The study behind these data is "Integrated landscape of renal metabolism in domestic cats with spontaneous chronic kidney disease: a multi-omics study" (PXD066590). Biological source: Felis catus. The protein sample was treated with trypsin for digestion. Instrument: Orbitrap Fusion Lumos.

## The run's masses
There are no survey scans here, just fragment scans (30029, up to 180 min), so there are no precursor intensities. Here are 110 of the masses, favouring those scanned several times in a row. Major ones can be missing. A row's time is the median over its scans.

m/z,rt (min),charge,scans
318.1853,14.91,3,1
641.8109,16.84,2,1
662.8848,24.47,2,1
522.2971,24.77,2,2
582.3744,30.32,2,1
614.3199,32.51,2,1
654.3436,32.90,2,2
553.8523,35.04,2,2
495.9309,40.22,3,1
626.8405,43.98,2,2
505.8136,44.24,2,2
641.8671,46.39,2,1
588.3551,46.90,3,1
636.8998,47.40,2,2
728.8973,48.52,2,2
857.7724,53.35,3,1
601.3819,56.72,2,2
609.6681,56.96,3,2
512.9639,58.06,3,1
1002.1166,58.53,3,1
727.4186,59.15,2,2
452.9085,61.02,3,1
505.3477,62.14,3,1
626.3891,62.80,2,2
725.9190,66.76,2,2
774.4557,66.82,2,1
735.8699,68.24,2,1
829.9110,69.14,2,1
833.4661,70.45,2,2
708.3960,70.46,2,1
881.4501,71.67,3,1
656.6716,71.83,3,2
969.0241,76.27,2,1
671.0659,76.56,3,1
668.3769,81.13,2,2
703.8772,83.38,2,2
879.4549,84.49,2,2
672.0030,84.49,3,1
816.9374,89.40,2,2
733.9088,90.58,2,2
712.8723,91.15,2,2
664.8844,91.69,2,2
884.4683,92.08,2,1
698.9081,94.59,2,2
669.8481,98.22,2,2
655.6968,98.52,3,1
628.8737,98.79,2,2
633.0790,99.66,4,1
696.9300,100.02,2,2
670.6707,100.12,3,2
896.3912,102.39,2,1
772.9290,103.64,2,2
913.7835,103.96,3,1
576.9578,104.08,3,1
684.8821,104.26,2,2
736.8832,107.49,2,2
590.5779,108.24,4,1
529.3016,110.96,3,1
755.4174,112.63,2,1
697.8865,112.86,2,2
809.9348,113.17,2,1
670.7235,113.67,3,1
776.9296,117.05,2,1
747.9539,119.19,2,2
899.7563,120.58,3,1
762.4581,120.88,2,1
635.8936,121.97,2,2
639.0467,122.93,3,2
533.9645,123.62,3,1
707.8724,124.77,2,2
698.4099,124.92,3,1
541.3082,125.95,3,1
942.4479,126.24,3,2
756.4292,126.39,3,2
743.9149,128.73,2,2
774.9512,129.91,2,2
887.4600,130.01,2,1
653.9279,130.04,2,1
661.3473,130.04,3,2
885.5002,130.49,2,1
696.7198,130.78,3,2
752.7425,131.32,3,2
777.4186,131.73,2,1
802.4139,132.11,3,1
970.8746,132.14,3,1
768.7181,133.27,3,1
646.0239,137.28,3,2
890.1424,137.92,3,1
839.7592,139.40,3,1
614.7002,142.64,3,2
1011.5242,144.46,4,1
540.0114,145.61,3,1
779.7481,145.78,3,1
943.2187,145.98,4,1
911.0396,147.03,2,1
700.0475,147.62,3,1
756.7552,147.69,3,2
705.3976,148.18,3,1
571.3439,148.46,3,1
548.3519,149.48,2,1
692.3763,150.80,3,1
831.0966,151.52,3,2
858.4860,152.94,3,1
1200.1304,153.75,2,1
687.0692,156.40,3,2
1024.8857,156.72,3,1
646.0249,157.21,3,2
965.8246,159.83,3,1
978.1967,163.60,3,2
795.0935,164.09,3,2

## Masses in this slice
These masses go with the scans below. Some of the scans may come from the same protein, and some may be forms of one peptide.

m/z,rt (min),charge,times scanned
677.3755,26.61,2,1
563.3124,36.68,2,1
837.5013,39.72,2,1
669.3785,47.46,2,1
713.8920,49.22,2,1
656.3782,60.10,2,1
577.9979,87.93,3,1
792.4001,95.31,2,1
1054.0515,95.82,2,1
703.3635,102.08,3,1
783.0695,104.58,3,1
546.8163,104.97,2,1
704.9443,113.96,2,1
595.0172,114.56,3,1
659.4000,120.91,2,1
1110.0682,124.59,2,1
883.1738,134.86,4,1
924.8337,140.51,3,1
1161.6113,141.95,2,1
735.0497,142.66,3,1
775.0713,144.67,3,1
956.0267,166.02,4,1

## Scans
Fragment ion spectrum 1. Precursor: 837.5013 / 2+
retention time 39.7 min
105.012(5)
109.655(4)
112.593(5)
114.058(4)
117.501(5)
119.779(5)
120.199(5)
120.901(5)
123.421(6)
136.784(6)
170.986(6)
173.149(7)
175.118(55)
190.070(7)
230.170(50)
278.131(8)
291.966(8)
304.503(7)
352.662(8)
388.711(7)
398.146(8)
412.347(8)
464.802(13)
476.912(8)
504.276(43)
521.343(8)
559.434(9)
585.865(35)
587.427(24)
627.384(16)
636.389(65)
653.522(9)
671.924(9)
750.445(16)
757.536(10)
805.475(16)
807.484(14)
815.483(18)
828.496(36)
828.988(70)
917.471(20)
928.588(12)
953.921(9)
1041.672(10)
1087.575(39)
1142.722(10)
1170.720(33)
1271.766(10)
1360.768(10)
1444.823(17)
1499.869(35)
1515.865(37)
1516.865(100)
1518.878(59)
Assignment: (tmt)-K(tmt)GIGNLETVER
Estimated confidence: 0.99
Assigned peaks:
mz,ion
175.12,y1
230.17,intact tag
464.80,b5++
504.28,y4
521.34,b6++
559.43,a1
585.87,b7++
587.43,b1
627.38,b8-H2O++
636.39,b8++
750.45,b10++
757.54,b3
828.50,prec-H2O++
828.99,prec-NH3++
917.47,y8
928.59,b5
1041.67,b6
1087.58,y10
1142.72,a7
1170.72,b7
1271.77,b8
1499.87,b10

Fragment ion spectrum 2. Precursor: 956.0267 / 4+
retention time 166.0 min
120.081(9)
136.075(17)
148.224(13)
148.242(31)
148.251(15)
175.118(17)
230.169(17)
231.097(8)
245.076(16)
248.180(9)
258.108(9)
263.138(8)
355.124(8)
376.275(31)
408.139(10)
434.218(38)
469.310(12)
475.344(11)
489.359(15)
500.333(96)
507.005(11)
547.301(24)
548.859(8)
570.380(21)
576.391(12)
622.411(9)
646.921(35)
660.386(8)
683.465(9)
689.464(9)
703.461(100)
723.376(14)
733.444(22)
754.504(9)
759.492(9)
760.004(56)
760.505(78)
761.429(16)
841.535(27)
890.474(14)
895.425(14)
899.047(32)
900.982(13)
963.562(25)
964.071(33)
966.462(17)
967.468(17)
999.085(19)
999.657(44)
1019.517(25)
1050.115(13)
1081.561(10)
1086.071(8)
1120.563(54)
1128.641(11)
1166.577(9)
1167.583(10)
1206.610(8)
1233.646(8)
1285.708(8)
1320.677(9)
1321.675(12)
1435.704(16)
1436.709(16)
Assignment: (tmt)-AILK(tmt)DPPVILYDEATSSLDSITEETILGAMR picked at isotope +1
Estimated confidence: 0.99
Assigned peaks:
mz,ion
136.08,Y immonium
175.12,y1
230.17,intact tag
231.10,int TE
245.08,int DE
408.14,int YDE
434.22,y4
500.33,b5++
547.30,y5
548.86,b6++
646.92,b8++
660.39,y6
703.46,b9++
760.00,b10++
760.51,b10++ iso1
761.43,y7
841.54,b11++
890.47,y8
899.05,b12++
963.56,b13++
964.07,b13++ iso1
999.09,b14++
999.66,b5
1019.52,y9
1120.56,y10
1233.65,y11
1285.71,b20-NH3++
1320.68,y12
1321.68,y12 iso1
1435.70,y13
1436.71,y13 iso1

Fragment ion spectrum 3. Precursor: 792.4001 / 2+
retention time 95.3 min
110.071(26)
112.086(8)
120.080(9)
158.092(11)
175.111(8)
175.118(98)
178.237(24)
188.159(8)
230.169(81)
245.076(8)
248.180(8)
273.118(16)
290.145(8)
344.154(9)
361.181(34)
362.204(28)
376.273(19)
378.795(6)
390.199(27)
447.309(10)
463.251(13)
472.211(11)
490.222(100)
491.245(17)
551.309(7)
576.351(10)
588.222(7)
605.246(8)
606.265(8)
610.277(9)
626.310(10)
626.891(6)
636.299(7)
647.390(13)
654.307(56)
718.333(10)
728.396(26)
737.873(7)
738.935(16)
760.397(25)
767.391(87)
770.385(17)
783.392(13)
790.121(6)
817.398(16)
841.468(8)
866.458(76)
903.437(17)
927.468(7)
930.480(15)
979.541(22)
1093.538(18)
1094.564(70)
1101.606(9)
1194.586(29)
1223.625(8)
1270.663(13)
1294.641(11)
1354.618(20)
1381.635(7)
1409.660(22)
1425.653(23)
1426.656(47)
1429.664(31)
Assignment: (tmt)-C(cam)TYLVLDEADR
Estimated confidence: 0.99
Assigned peaks:
mz,ion
112.09,R-NH3 immonium
158.09,y1-NH3
175.12,y1
230.17,intact tag
245.08,int DE
273.12,y2-NH3
290.15,y2
344.15,y3-NH3
361.18,y3
362.20,a1
390.20,b1
463.25,a2
472.21,y4-H2O
490.22,y4
491.25,b2
588.22,y5-NH3
605.25,y5
626.31,a3
636.30,b3-H2O
654.31,b3
718.33,y6
767.39,b4
783.39,prec-H2O++
817.40,y7
866.46,b5
930.48,y8
979.54,b6
1093.54,y9
1094.56,b7
1194.59,y10
1223.63,b8
1294.64,b9
1409.66,b10

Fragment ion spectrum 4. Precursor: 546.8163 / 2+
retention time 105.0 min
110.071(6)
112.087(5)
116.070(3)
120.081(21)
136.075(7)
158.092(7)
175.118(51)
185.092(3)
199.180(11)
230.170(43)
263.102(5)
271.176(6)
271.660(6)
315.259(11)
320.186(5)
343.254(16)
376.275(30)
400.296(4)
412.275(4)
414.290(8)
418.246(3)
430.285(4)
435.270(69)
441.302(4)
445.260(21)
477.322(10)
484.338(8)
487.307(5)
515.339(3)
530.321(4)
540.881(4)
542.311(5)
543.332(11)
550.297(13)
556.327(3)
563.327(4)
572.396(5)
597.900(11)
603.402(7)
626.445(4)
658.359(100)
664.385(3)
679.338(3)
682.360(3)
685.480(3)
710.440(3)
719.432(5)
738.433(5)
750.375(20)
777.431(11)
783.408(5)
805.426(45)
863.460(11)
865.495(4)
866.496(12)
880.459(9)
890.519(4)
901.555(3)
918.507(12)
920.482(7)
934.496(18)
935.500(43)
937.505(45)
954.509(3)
Assignment: (tmt)-LAEDFLR
Estimated confidence: 0.99
Assigned peaks:
mz,ion
112.09,R-NH3 immonium
120.08,F immonium
158.09,y1-NH3
175.12,y1
230.17,intact tag
263.10,int DF
271.18,y2-NH3
315.26,a1
343.25,b1
414.29,b2
418.25,y3-NH3
435.27,y3
515.34,a3
543.33,b3
550.30,y4
658.36,b4
679.34,y5
750.38,y6
777.43,a5
805.43,b5
890.52,a6
918.51,b6

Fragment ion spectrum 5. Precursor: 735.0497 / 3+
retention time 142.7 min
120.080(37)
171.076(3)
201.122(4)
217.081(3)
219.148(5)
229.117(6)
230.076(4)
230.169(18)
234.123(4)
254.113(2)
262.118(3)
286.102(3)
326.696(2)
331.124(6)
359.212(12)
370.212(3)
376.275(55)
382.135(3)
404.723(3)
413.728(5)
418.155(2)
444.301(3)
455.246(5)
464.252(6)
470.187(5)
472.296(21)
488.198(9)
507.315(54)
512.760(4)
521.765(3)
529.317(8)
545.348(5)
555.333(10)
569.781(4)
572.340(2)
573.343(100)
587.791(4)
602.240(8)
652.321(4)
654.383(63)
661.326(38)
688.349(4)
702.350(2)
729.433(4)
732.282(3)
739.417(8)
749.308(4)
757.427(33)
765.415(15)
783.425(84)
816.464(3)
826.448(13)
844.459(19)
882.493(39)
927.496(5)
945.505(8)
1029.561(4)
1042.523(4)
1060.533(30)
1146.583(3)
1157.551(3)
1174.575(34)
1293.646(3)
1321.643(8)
Assignment: (tmt)-ELTPSSTDNFVEFMK(tmt)
Estimated confidence: 0.99
Assigned peaks:
mz,ion
120.08,F immonium
201.12,int VE-CO
217.08,int TD
229.12,int VE
230.08,int DN
230.17,intact tag
234.12,int NF-CO
262.12,int NF
331.12,int TDN
359.21,b1
376.28,y1
418.16,int STDN
444.30,a2
472.30,b2
488.20,int PSSTD
507.32,y2
545.35,a3
555.33,b3-H2O
573.34,b3
602.24,int PSSTDN
654.38,y3
729.43,a5
739.42,b5-H2O
757.43,b5
765.42,y4-H2O
783.43,y4
816.46,a6
826.45,b6-H2O
844.46,b6
882.49,y5
927.50,b7-H2O
945.51,b7
1029.56,y6
1042.52,b8-H2O
1060.53,b8
1146.58,a9
1157.55,b9-NH3
1174.58,b9
1293.65,a10
1321.64,b10

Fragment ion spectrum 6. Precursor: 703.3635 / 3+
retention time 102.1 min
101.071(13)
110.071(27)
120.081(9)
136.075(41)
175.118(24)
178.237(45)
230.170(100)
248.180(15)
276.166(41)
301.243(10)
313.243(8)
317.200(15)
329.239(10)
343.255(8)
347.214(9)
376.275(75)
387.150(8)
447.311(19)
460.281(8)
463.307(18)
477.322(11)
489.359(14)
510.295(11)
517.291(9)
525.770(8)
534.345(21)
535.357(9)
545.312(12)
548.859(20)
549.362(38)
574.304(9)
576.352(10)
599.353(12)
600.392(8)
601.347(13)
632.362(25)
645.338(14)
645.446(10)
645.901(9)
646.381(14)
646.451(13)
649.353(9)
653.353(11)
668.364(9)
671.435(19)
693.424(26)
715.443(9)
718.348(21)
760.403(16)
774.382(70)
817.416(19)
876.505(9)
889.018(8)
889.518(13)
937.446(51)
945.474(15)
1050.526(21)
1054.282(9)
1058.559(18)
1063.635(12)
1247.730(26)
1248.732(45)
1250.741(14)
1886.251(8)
Assignment: (tmt)-ESQAEYLLQVQAQN(deam)TR
Estimated confidence: 0.90
Other contenders: (tmt)-ESQAEYLLQVQ(deam)AQNTR 0.05
Localization is not certain.
Assigned peaks for the first candidate:
mz,ion
101.07,Q immonium
136.08,Y immonium
175.12,y1
230.17,intact tag
276.17,y2
574.30,b3
645.34,b4
718.35,y6
774.38,b5
817.42,y7
937.45,b6
945.47,y8
1050.53,b7
1058.56,y9

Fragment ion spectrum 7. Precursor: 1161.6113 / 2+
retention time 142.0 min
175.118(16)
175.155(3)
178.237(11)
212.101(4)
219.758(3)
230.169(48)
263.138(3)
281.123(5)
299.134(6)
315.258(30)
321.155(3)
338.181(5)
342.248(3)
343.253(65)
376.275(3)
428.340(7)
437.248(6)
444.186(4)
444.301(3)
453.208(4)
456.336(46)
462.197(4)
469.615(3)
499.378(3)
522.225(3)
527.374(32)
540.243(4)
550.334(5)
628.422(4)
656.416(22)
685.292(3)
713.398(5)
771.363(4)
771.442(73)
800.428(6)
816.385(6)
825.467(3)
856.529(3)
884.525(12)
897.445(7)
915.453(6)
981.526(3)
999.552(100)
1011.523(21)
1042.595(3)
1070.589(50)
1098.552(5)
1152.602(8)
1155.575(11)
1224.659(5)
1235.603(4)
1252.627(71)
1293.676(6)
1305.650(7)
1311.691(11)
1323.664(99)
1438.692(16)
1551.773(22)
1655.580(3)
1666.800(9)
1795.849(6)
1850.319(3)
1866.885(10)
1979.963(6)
Assignment: (tmt)-LLAEDLDAPGSPNSYIVYR
Estimated confidence: 0.99
Assigned peaks:
mz,ion
175.12,y1
212.10,int PN
230.17,intact tag
263.14,int VY
281.12,int SPN-H2O
299.13,int SPN
315.26,a1
321.16,y2-NH3
338.18,y2
343.25,b1
428.34,a2
437.25,y3
453.21,int PGSPN
456.34,b2
462.20,int PNSY
499.38,a3
527.37,b3
540.24,int PGSPNS
550.33,y4
628.42,a4
656.42,b4
713.40,y5
771.44,b5
800.43,y6
856.53,a6
884.53,b6
897.45,y7-NH3
999.55,b7
1011.52,y8
1042.60,a8
1070.59,b8
1098.55,y9
1152.60,prec-H2O++
1155.58,y10
1224.66,b10
1235.60,y11-NH3
1252.63,y11
1293.68,b11-H2O
1305.65,y12-H2O
1311.69,b11
1323.66,y12
1438.69,y13
1551.77,y14
1666.80,y15
1795.85,y16
1866.89,y17
1979.96,y18

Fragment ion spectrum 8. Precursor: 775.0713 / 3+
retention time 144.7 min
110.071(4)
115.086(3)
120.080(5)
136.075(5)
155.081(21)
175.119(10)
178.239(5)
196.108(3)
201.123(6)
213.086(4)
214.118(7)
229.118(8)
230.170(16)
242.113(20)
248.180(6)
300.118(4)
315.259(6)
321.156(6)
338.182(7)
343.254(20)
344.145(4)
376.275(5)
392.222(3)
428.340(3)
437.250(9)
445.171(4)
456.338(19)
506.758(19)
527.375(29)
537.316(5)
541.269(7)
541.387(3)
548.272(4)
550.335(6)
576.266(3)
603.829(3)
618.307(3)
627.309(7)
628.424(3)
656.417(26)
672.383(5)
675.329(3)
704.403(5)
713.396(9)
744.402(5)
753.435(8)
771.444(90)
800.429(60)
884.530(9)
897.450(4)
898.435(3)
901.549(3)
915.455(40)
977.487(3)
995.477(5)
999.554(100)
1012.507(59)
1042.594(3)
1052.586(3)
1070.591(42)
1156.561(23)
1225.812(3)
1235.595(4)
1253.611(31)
Compared with scan 7, the neutral mass is about 0.98 Da heavier. Recurring here: scan 7's b7, b8, y1, y2, y3, y4, y5 and y6. Shifted by that mass: scan 7's y8 to 1012.51, y10 to 1156.56, y11 to 1253.61.
Assignment: (tmt)-LLAEDLDAPGSPN(deam)SYIVYR
Estimated confidence: 0.99
Assigned peaks:
mz,ion
136.08,Y immonium
155.08,int PG
175.12,y1
201.12,int DL-CO
213.09,int PN(deam)
229.12,int DL
230.17,intact tag
242.11,int PGS
300.12,int SPN(deam)
315.26,a1
321.16,y2-NH3
338.18,y2
343.25,b1
344.15,int DLD
428.34,a2
437.25,y3
456.34,b2
506.76,y8++
527.38,b3
541.27,y9-H2O++
550.34,y4
576.27,int PN(deam)SYI
618.31,y11-H2O++
627.31,y11++
628.42,a4
656.42,b4
675.33,int PN(deam)SYIV
713.40,y5
753.44,b5-H2O
771.44,b5
800.43,y6
884.53,b6
897.45,y7-H2O
898.44,y7-NH3
915.46,y7
995.48,y8-NH3
999.55,b7
1012.51,y8
1042.59,a8
1052.59,b8-H2O
1070.59,b8
1156.56,y10
1235.60,y11-H2O
1253.61,y11

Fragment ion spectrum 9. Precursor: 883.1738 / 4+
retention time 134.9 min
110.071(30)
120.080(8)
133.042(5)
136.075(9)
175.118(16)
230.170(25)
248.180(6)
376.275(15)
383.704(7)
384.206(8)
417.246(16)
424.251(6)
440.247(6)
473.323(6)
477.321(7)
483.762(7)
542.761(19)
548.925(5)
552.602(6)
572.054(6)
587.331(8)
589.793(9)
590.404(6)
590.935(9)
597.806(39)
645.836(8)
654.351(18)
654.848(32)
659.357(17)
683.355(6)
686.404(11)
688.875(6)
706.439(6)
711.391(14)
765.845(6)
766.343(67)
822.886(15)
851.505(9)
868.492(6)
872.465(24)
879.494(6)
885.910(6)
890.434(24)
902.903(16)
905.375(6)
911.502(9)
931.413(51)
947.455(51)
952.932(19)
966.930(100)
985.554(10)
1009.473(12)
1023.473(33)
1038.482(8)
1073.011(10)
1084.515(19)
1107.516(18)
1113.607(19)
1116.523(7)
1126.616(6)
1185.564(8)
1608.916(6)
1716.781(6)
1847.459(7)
Assignment: (tmt)-DALRPEGQC(cam)C(cam)DLC(cam)GAIVSLTHGPNFDIER
Estimated confidence: 0.99
Assigned peaks:
mz,ion
110.07,H immonium
120.08,F immonium
133.04,C(cam) immonium
175.12,y1
230.17,intact tag
417.25,y3
542.76,y9++
766.34,b11++
822.89,b12++
890.43,y7
902.90,b13++
931.41,b14++
947.46,y8
966.93,b15++
1023.47,b16++
1038.48,b26+++
1073.01,b17++
1084.52,y9
1107.52,b18-H2O++
1116.52,b18++
1185.56,y10

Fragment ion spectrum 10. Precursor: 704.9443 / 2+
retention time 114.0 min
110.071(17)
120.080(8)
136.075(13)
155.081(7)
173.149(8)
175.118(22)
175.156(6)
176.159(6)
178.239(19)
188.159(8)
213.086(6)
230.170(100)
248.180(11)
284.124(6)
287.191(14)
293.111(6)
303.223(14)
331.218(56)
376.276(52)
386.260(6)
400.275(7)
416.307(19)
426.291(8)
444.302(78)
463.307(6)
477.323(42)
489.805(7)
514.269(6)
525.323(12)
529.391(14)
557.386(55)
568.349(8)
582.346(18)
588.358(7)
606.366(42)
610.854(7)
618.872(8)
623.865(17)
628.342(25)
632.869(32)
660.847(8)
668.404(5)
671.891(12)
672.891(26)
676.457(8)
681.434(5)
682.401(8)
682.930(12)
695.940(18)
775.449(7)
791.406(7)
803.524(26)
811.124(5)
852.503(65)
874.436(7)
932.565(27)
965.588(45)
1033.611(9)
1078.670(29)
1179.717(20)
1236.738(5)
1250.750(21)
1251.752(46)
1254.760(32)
Assignment: (tmt)-TIIFVETK(tmt)
Estimated confidence: 0.99
Assigned peaks:
mz,ion
120.08,F immonium
230.17,intact tag
303.22,a1
331.22,b1
376.28,y1
416.31,a2
426.29,b2-H2O
444.30,b2
477.32,y2
529.39,a3
557.39,b3
588.36,y3-H2O
606.37,y3
695.94,prec-H2O++
803.52,b5
852.50,y5
932.57,b6
965.59,y6
1033.61,b7
1078.67,y7

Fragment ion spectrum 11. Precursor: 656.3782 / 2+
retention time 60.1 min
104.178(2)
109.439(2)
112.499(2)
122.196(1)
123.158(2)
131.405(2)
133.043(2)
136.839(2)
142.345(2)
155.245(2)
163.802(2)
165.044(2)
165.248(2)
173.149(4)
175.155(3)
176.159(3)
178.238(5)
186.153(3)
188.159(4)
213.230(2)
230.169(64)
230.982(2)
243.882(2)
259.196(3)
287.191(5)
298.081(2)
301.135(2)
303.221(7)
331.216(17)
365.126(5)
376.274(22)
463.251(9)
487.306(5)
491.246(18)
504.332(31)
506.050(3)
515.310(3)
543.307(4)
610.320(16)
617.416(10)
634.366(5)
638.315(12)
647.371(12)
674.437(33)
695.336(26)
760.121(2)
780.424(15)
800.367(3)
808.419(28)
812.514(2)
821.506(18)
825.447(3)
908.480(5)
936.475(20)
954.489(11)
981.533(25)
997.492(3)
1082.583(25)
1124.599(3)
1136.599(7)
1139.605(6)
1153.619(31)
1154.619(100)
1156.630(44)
Assignment: (tmt)-TC(cam)FGIQK(tmt)
Estimated confidence: 0.99
Assigned peaks:
mz,ion
133.04,C(cam) immonium
230.17,intact tag
303.22,a1
331.22,b1
365.13,int C(cam)FG
376.27,y1
463.25,a2
487.31,y2-NH3
491.25,b2
504.33,y2
610.32,a3
617.42,y3
638.32,b3
647.37,prec-H2O++
674.44,y4
695.34,b4
780.42,a5
808.42,b5
821.51,y5
908.48,a6
936.48,b6
981.53,y6

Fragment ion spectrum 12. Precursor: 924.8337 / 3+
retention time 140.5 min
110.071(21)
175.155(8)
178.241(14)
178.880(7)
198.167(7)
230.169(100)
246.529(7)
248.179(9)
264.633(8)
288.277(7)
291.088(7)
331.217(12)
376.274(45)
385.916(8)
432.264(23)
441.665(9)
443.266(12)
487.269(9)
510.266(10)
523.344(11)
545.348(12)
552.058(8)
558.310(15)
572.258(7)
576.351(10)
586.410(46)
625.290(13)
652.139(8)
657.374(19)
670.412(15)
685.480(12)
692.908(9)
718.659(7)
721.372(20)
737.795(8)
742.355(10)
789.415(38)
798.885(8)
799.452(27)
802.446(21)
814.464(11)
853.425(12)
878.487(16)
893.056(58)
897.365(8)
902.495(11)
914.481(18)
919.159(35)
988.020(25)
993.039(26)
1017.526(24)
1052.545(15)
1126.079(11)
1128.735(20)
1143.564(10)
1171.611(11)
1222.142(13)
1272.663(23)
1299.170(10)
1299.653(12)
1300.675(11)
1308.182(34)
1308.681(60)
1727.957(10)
Assignment: (tmt)-TTIEDLDENQLK(tmt)DEFFK(tmt)
Estimated confidence: 0.99
Assigned peaks:
mz,ion
230.17,intact tag
331.22,b1
376.27,y1
432.26,b2
523.34,y2
545.35,b3
670.41,y3
692.91,y7++
789.42,b5
799.45,y4
878.49,y10++
902.50,b6
914.48,y5
919.16,prec-NH3+++
1017.53,b7

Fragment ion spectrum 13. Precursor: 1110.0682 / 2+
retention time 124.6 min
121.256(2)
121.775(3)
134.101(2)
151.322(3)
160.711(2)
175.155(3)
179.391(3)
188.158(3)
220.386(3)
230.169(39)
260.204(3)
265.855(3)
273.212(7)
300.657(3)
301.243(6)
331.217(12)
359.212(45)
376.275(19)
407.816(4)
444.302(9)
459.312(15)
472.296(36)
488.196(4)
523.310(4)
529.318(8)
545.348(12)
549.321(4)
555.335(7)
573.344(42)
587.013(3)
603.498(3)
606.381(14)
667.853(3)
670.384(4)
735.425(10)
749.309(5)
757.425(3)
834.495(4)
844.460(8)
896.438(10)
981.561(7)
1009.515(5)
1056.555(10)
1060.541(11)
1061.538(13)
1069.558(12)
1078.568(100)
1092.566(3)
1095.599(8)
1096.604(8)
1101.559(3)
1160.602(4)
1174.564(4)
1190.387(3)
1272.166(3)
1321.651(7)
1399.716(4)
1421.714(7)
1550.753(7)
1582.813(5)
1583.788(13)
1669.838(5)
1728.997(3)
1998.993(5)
Compared with scan 5, the neutral mass is about 15.99 Da heavier. The peaks in common include that scan's b1, b2, b3, b5, b6, b8, b10 and y1. Shifted by that mass: scan 5's y2 to 523.31, y3 to 670.38.
Assignment: (tmt)-ELTPSSTDNFVEFM(ox)K(tmt)
Estimated confidence: 0.99
Assigned peaks:
mz,ion
230.17,intact tag
331.22,a1
359.21,b1
376.28,y1
444.30,a2
459.31,y2-CH4SO
472.30,b2
488.20,int PSSTD
523.31,y2
545.35,a3
555.34,b3-H2O
573.34,b3
606.38,y3-CH4SO
670.38,y3
735.43,y4-CH4SO
757.43,b5
834.50,y5-CH4SO
844.46,b6
981.56,y6-CH4SO
1060.54,b8
1061.54,b8 iso1
1095.60,y7-CH4SO
1096.60,y7-CH4SO iso1
1101.56,prec-NH3++
1321.65,b10

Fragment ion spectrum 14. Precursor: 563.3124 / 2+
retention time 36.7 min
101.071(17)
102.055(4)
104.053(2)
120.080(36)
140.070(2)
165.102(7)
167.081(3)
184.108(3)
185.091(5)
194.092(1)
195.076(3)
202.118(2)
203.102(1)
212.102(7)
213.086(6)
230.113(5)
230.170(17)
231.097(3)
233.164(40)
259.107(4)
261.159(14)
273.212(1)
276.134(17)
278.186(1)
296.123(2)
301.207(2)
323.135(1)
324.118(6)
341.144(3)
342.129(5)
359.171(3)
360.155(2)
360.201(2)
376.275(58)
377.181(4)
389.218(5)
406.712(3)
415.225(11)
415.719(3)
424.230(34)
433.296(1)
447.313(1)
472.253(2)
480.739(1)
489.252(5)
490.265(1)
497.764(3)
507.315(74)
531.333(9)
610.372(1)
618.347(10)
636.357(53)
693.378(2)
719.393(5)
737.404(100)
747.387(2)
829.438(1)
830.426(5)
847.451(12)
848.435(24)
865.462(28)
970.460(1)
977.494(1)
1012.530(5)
Assignment: IFQTEMK(tmt)
Estimated confidence: 0.99
Assigned peaks:
mz,ion
101.07,Q immonium
102.06,E immonium
104.05,M immonium
120.08,F immonium
202.12,int QT-CO
203.10,int TE-CO
212.10,int QT-H2O
213.09,int TE-H2O
230.11,int QT
230.17,intact tag
231.10,int TE
233.16,a2
261.16,b2
276.13,int FQ
359.17,int FQT-H2O
360.20,y4-H2O++
376.28,y1
377.18,int FQT
389.22,b3
424.23,y5-H2O++
472.25,b4-H2O
490.27,b4
497.76,y6-H2O++
507.32,y2
618.35,y3-H2O
636.36,y3
719.39,y4-H2O
737.40,y4
847.45,y5-H2O
848.44,y5-NH3
865.46,y5
1012.53,y6

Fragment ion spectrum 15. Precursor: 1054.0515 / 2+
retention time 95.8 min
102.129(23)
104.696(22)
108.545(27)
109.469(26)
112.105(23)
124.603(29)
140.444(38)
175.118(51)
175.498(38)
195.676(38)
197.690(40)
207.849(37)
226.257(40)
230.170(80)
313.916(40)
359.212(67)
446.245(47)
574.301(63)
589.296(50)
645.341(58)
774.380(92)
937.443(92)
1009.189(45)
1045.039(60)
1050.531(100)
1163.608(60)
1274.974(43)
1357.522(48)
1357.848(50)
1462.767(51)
Relative to scan 6, the neutral mass is about 0.98 Da lighter. Shared peaks include that scan's b3, b4, b5, b6, b7 and y1.
Assignment: (tmt)-ESQAEYLLQVQAQNTR
Estimated confidence: 0.99
Assigned peaks:
mz,ion
175.12,y1
230.17,intact tag
359.21,b1
446.25,b2
574.30,b3
589.30,y5
645.34,b4
774.38,b5
937.44,b6
1045.04,prec-H2O++
1050.53,b7
1163.61,b8
1462.77,y12

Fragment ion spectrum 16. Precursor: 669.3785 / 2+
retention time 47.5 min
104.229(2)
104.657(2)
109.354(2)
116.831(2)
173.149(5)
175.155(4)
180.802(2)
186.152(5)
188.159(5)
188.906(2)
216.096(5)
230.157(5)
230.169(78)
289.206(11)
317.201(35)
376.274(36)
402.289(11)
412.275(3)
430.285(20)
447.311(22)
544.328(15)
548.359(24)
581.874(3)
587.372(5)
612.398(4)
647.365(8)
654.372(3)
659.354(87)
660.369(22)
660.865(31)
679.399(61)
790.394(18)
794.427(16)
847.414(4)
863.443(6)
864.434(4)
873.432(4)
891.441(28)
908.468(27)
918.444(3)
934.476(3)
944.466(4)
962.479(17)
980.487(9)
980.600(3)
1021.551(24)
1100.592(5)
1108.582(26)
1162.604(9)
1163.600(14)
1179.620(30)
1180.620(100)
Assignment: (tmt)-SLNDMTAK(tmt)
Estimated confidence: 0.99
Assigned peaks:
mz,ion
230.17,intact tag
289.21,a1
317.20,b1
376.27,y1
402.29,a2
412.28,b2-H2O
430.29,b2
447.31,y2
544.33,b3
548.36,y3
659.35,b4
660.37,prec-H2O++
660.87,prec-NH3++
679.40,y4
790.39,b5
794.43,y5
863.44,a6
873.43,b6-H2O
891.44,b6
908.47,y6
944.47,b7-H2O
962.48,b7
1021.55,y7

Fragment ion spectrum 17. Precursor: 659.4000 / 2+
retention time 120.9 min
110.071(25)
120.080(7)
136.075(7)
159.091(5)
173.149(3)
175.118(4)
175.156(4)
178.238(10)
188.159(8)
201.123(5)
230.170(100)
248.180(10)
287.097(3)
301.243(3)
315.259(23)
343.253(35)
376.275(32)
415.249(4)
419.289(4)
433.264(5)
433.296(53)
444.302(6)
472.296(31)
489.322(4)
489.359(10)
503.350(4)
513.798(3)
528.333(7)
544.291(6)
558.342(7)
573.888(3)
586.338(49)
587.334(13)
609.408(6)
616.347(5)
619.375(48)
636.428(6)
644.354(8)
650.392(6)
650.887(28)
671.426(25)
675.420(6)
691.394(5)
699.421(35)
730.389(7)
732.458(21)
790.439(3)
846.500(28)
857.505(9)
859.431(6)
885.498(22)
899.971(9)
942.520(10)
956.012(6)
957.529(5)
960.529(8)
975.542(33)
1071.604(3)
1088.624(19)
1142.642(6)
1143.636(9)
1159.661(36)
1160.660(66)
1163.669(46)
Assignment: (tmt)-LENLWGK(tmt)
Estimated confidence: 0.99
Assigned peaks:
mz,ion
159.09,W immonium
230.17,intact tag
315.26,a1
343.25,b1
376.28,y1
433.30,y2
444.30,a2
472.30,b2
558.34,a3
586.34,b3
619.38,y3
650.39,prec-H2O++
650.89,prec-NH3++
671.43,a4
699.42,b4
732.46,y4
846.50,y5
857.51,a5
885.50,b5
942.52,b6
957.53,y6-H2O
975.54,y6

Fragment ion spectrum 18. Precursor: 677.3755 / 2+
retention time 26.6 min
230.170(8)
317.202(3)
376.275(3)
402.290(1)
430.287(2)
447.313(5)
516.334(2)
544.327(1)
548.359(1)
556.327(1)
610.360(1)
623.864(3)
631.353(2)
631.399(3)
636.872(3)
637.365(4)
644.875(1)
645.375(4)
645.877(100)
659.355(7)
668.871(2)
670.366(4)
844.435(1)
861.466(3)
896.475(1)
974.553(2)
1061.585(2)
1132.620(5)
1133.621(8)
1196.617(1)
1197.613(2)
Against scan 16, this peptide measures about 15.99 Da heavier. Shared peaks include scan 16's b1, b2, b3, b4, y1, y2 and y3.
Assignment: (tmt)-SLNDM(ox)TAK(tmt)
Estimated confidence: 0.90
Assigned peaks:
mz,ion
230.17,intact tag
317.20,b1
376.28,y1
402.29,a2
430.29,b2
447.31,y2
516.33,a3
544.33,b3
548.36,y3
631.40,y4-CH4SO
645.38,prec-CH4SO++
659.36,b4

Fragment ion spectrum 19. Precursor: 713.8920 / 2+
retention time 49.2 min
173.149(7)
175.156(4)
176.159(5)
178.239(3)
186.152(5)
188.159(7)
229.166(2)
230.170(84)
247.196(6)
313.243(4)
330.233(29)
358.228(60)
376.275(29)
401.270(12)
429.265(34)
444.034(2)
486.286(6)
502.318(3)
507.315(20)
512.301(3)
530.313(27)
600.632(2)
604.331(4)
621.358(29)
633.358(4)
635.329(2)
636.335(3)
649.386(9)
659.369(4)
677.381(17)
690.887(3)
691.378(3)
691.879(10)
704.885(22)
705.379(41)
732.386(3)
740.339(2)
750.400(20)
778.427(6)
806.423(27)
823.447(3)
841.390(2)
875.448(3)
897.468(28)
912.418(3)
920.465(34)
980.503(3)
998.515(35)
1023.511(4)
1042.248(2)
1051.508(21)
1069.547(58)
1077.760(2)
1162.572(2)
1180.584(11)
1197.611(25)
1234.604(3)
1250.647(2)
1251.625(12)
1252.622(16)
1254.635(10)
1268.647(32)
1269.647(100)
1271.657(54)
Assignment: (tmt)-QATFENMK(tmt)
Estimated confidence: 0.99
Assigned peaks:
mz,ion
230.17,intact tag
330.23,a1
358.23,b1
376.28,y1
401.27,a2
429.27,b2
502.32,a3
507.32,y2
512.30,b3-H2O
530.31,b3
604.33,y3-NH3
621.36,y3
649.39,a4
659.37,b4-H2O
677.38,b4
704.89,prec-H2O++
705.38,prec-NH3++
732.39,y4-H2O
750.40,y4
778.43,a5
806.42,b5
897.47,y5
920.47,b6
980.50,y6-H2O
998.52,y6
1023.51,a7
1051.51,b7
1069.55,y7

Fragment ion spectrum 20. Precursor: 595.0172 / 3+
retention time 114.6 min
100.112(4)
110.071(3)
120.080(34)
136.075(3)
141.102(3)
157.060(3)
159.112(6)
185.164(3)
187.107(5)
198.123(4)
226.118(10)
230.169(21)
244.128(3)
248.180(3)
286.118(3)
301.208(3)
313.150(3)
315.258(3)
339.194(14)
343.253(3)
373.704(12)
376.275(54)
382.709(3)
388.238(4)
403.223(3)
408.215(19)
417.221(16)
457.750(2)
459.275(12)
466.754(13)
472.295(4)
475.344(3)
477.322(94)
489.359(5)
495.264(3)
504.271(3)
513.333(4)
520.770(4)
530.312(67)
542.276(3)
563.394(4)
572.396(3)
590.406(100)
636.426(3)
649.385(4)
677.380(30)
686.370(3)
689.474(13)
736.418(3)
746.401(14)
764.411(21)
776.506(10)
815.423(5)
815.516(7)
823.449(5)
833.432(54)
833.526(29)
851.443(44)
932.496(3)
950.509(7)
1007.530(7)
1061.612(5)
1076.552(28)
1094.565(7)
Assignment: (tmt)-ASAAFSSVGSVITK(tmt)
Estimated confidence: 0.99
Assigned peaks:
mz,ion
120.08,F immonium
159.11,int SV-CO
187.11,int SV
226.12,int SVG-H2O
230.17,intact tag
244.13,int SVG
301.21,b1
376.28,y1
388.24,b2
459.28,b3
477.32,y2
530.31,b4
572.40,y3-H2O
590.41,y3
649.39,a5
677.38,b5
689.47,y4
736.42,a6
746.40,b6-H2O
764.41,b6
776.51,y5
815.52,y6-H2O
823.45,a7
833.43,b7-H2O
833.53,y6
851.44,b7
932.50,b8-H2O
950.51,b8
1007.53,b9
1076.55,b10-H2O
1094.57,b10

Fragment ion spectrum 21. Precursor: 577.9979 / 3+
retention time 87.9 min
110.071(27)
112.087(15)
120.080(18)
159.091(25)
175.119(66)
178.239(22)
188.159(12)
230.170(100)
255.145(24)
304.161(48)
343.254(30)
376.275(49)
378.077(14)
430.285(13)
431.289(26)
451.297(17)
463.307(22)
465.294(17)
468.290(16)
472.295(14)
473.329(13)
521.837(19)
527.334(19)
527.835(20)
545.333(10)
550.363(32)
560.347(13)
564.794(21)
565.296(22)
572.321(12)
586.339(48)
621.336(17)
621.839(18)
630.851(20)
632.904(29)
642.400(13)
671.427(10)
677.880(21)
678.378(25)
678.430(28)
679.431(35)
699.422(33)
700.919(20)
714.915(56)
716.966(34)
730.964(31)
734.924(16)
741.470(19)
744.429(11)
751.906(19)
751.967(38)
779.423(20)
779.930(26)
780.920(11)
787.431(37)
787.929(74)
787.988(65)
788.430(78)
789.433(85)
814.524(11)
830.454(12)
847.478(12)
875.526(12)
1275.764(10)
Against scan 17, this peptide measures about 414.19 Da heavier. Recurring here: scan 17's b1, b2, b3 and b4. Moved by the same mass: that scan's y2 to 847.48 (y5 here).
Assignment: (tmt)-LENLWGK(tmt)EER
Estimated confidence: 0.99
Assigned peaks:
mz,ion
112.09,R-NH3 immonium
159.09,W immonium
175.12,y1
230.17,intact tag
304.16,y2
343.25,b1
472.30,b2
572.32,prec-NH3+++
586.34,b3
621.84,y8-H2O++
630.85,y8++
671.43,a4
699.42,b4
714.92,b8++
830.45,y5-NH3
847.48,y5

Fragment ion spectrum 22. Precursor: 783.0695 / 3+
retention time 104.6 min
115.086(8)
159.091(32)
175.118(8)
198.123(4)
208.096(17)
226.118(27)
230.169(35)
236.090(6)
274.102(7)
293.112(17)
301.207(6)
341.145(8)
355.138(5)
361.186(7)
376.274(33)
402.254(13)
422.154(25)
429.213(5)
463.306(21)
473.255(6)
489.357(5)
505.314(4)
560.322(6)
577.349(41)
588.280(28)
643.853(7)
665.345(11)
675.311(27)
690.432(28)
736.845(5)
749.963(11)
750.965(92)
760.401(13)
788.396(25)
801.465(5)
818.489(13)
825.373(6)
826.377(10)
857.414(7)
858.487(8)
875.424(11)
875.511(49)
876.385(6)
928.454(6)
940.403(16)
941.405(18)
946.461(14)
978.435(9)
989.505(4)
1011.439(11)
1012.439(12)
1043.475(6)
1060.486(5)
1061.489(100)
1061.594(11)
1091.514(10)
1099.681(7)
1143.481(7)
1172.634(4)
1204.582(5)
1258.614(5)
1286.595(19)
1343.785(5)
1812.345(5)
Assignment: (tmt)-GGEDSISADPQWGQLNSK(tmt)
Estimated confidence: 0.99
Assigned peaks:
mz,ion
159.09,W immonium
198.12,int PQ-CO
226.12,int PQ
230.17,intact tag
274.10,int SAD
341.15,int DPQ
376.27,y1
463.31,y2
473.26,b3
560.32,y3-NH3
577.35,y3
588.28,b4
643.85,y9++
675.31,b5
690.43,y4
760.40,a6
788.40,b6
801.47,y5-NH3
818.49,y5
857.41,b7-H2O
858.49,y6-NH3
875.42,b7
875.51,y6
928.45,b8-H2O
946.46,b8
1043.48,b9-H2O
1061.49,b9
1061.59,y7
1258.61,a11
1286.60,b11

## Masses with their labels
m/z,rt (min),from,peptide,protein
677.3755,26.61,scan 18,(tmt)-SLNDM(ox)TAK(tmt),ATP5PO
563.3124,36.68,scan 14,IFQTEMK(tmt),Sulfotransferase (A0ABI7XJ22)
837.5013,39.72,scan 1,(tmt)-K(tmt)GIGNLETVER,Sulfotransferase (A0ABI7XJ22)
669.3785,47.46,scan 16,(tmt)-SLNDMTAK(tmt),ATP5PO
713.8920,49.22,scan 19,(tmt)-QATFENMK(tmt),Sulfotransferase (A0ABI7XJ22)
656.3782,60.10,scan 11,(tmt)-TC(cam)FGIQK(tmt),Sulfotransferase (A0ABI7XJ22)
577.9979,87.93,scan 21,(tmt)-LENLWGK(tmt)EER,LGALS3
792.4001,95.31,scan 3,(tmt)-C(cam)TYLVLDEADR,DDX17
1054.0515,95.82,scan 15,(tmt)-ESQAEYLLQVQAQNTR,CDH16
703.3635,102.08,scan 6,(tmt)-ESQAEYLLQVQAQN(deam)TR (site uncertain),CDH16
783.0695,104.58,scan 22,(tmt)-GGEDSISADPQWGQLNSK(tmt),SERPIND1
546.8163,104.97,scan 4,(tmt)-LAEDFLR,DDX17
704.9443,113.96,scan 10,(tmt)-TIIFVETK(tmt),DDX17
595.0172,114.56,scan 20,(tmt)-ASAAFSSVGSVITK(tmt),TPD52
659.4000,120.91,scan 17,(tmt)-LENLWGK(tmt),LGALS3
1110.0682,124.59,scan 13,(tmt)-ELTPSSTDNFVEFM(ox)K(tmt),Sulfotransferase (A0ABI7XJ22)
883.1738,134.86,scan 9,(tmt)-DALRPEGQC(cam)C(cam)DLC(cam)GAIVSLTHGPNFDIER,AMN
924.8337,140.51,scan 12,(tmt)-TTIEDLDENQLK(tmt)DEFFK(tmt),ARMT1
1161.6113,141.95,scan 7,(tmt)-LLAEDLDAPGSPNSYIVYR,CDH16
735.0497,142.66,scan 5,(tmt)-ELTPSSTDNFVEFMK(tmt),Sulfotransferase (A0ABI7XJ22)
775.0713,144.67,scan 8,(tmt)-LLAEDLDAPGSPN(deam)SYIVYR,CDH16
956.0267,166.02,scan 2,(tmt)-AILK(tmt)DPPVILYDEATSSLDSITEETILGAMR picked at isotope +1,ABCB7

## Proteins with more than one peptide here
- Scans 1, 5, 11, 13, 14 and 19: 5 peptides of Sulfotransferase (LOC101091113, A0ABI7XJ22). These scans cover residues 83-93, 155-169, 235-242, 255-261 and 289-295 of its 308 residues.
- Scans 3, 4 and 10: 3 peptides of RNA helicase (DDX17, A0ABI7YED6). These scans cover residues 319-329, 366-372 and 421-428 of its 731 residues.
- Scans 6, 7, 8 and 15: 2 peptides of Cadherin domain-containing protein (CDH16, A0ABI7W4K3). These scans cover residues 297-312 and 358-376 of its 829 residues.
- Scans 17 and 21: 2 peptides of Galectin (LGALS3, A0ABI7Z349). These scans cover residues 217-226 of its 290 residues.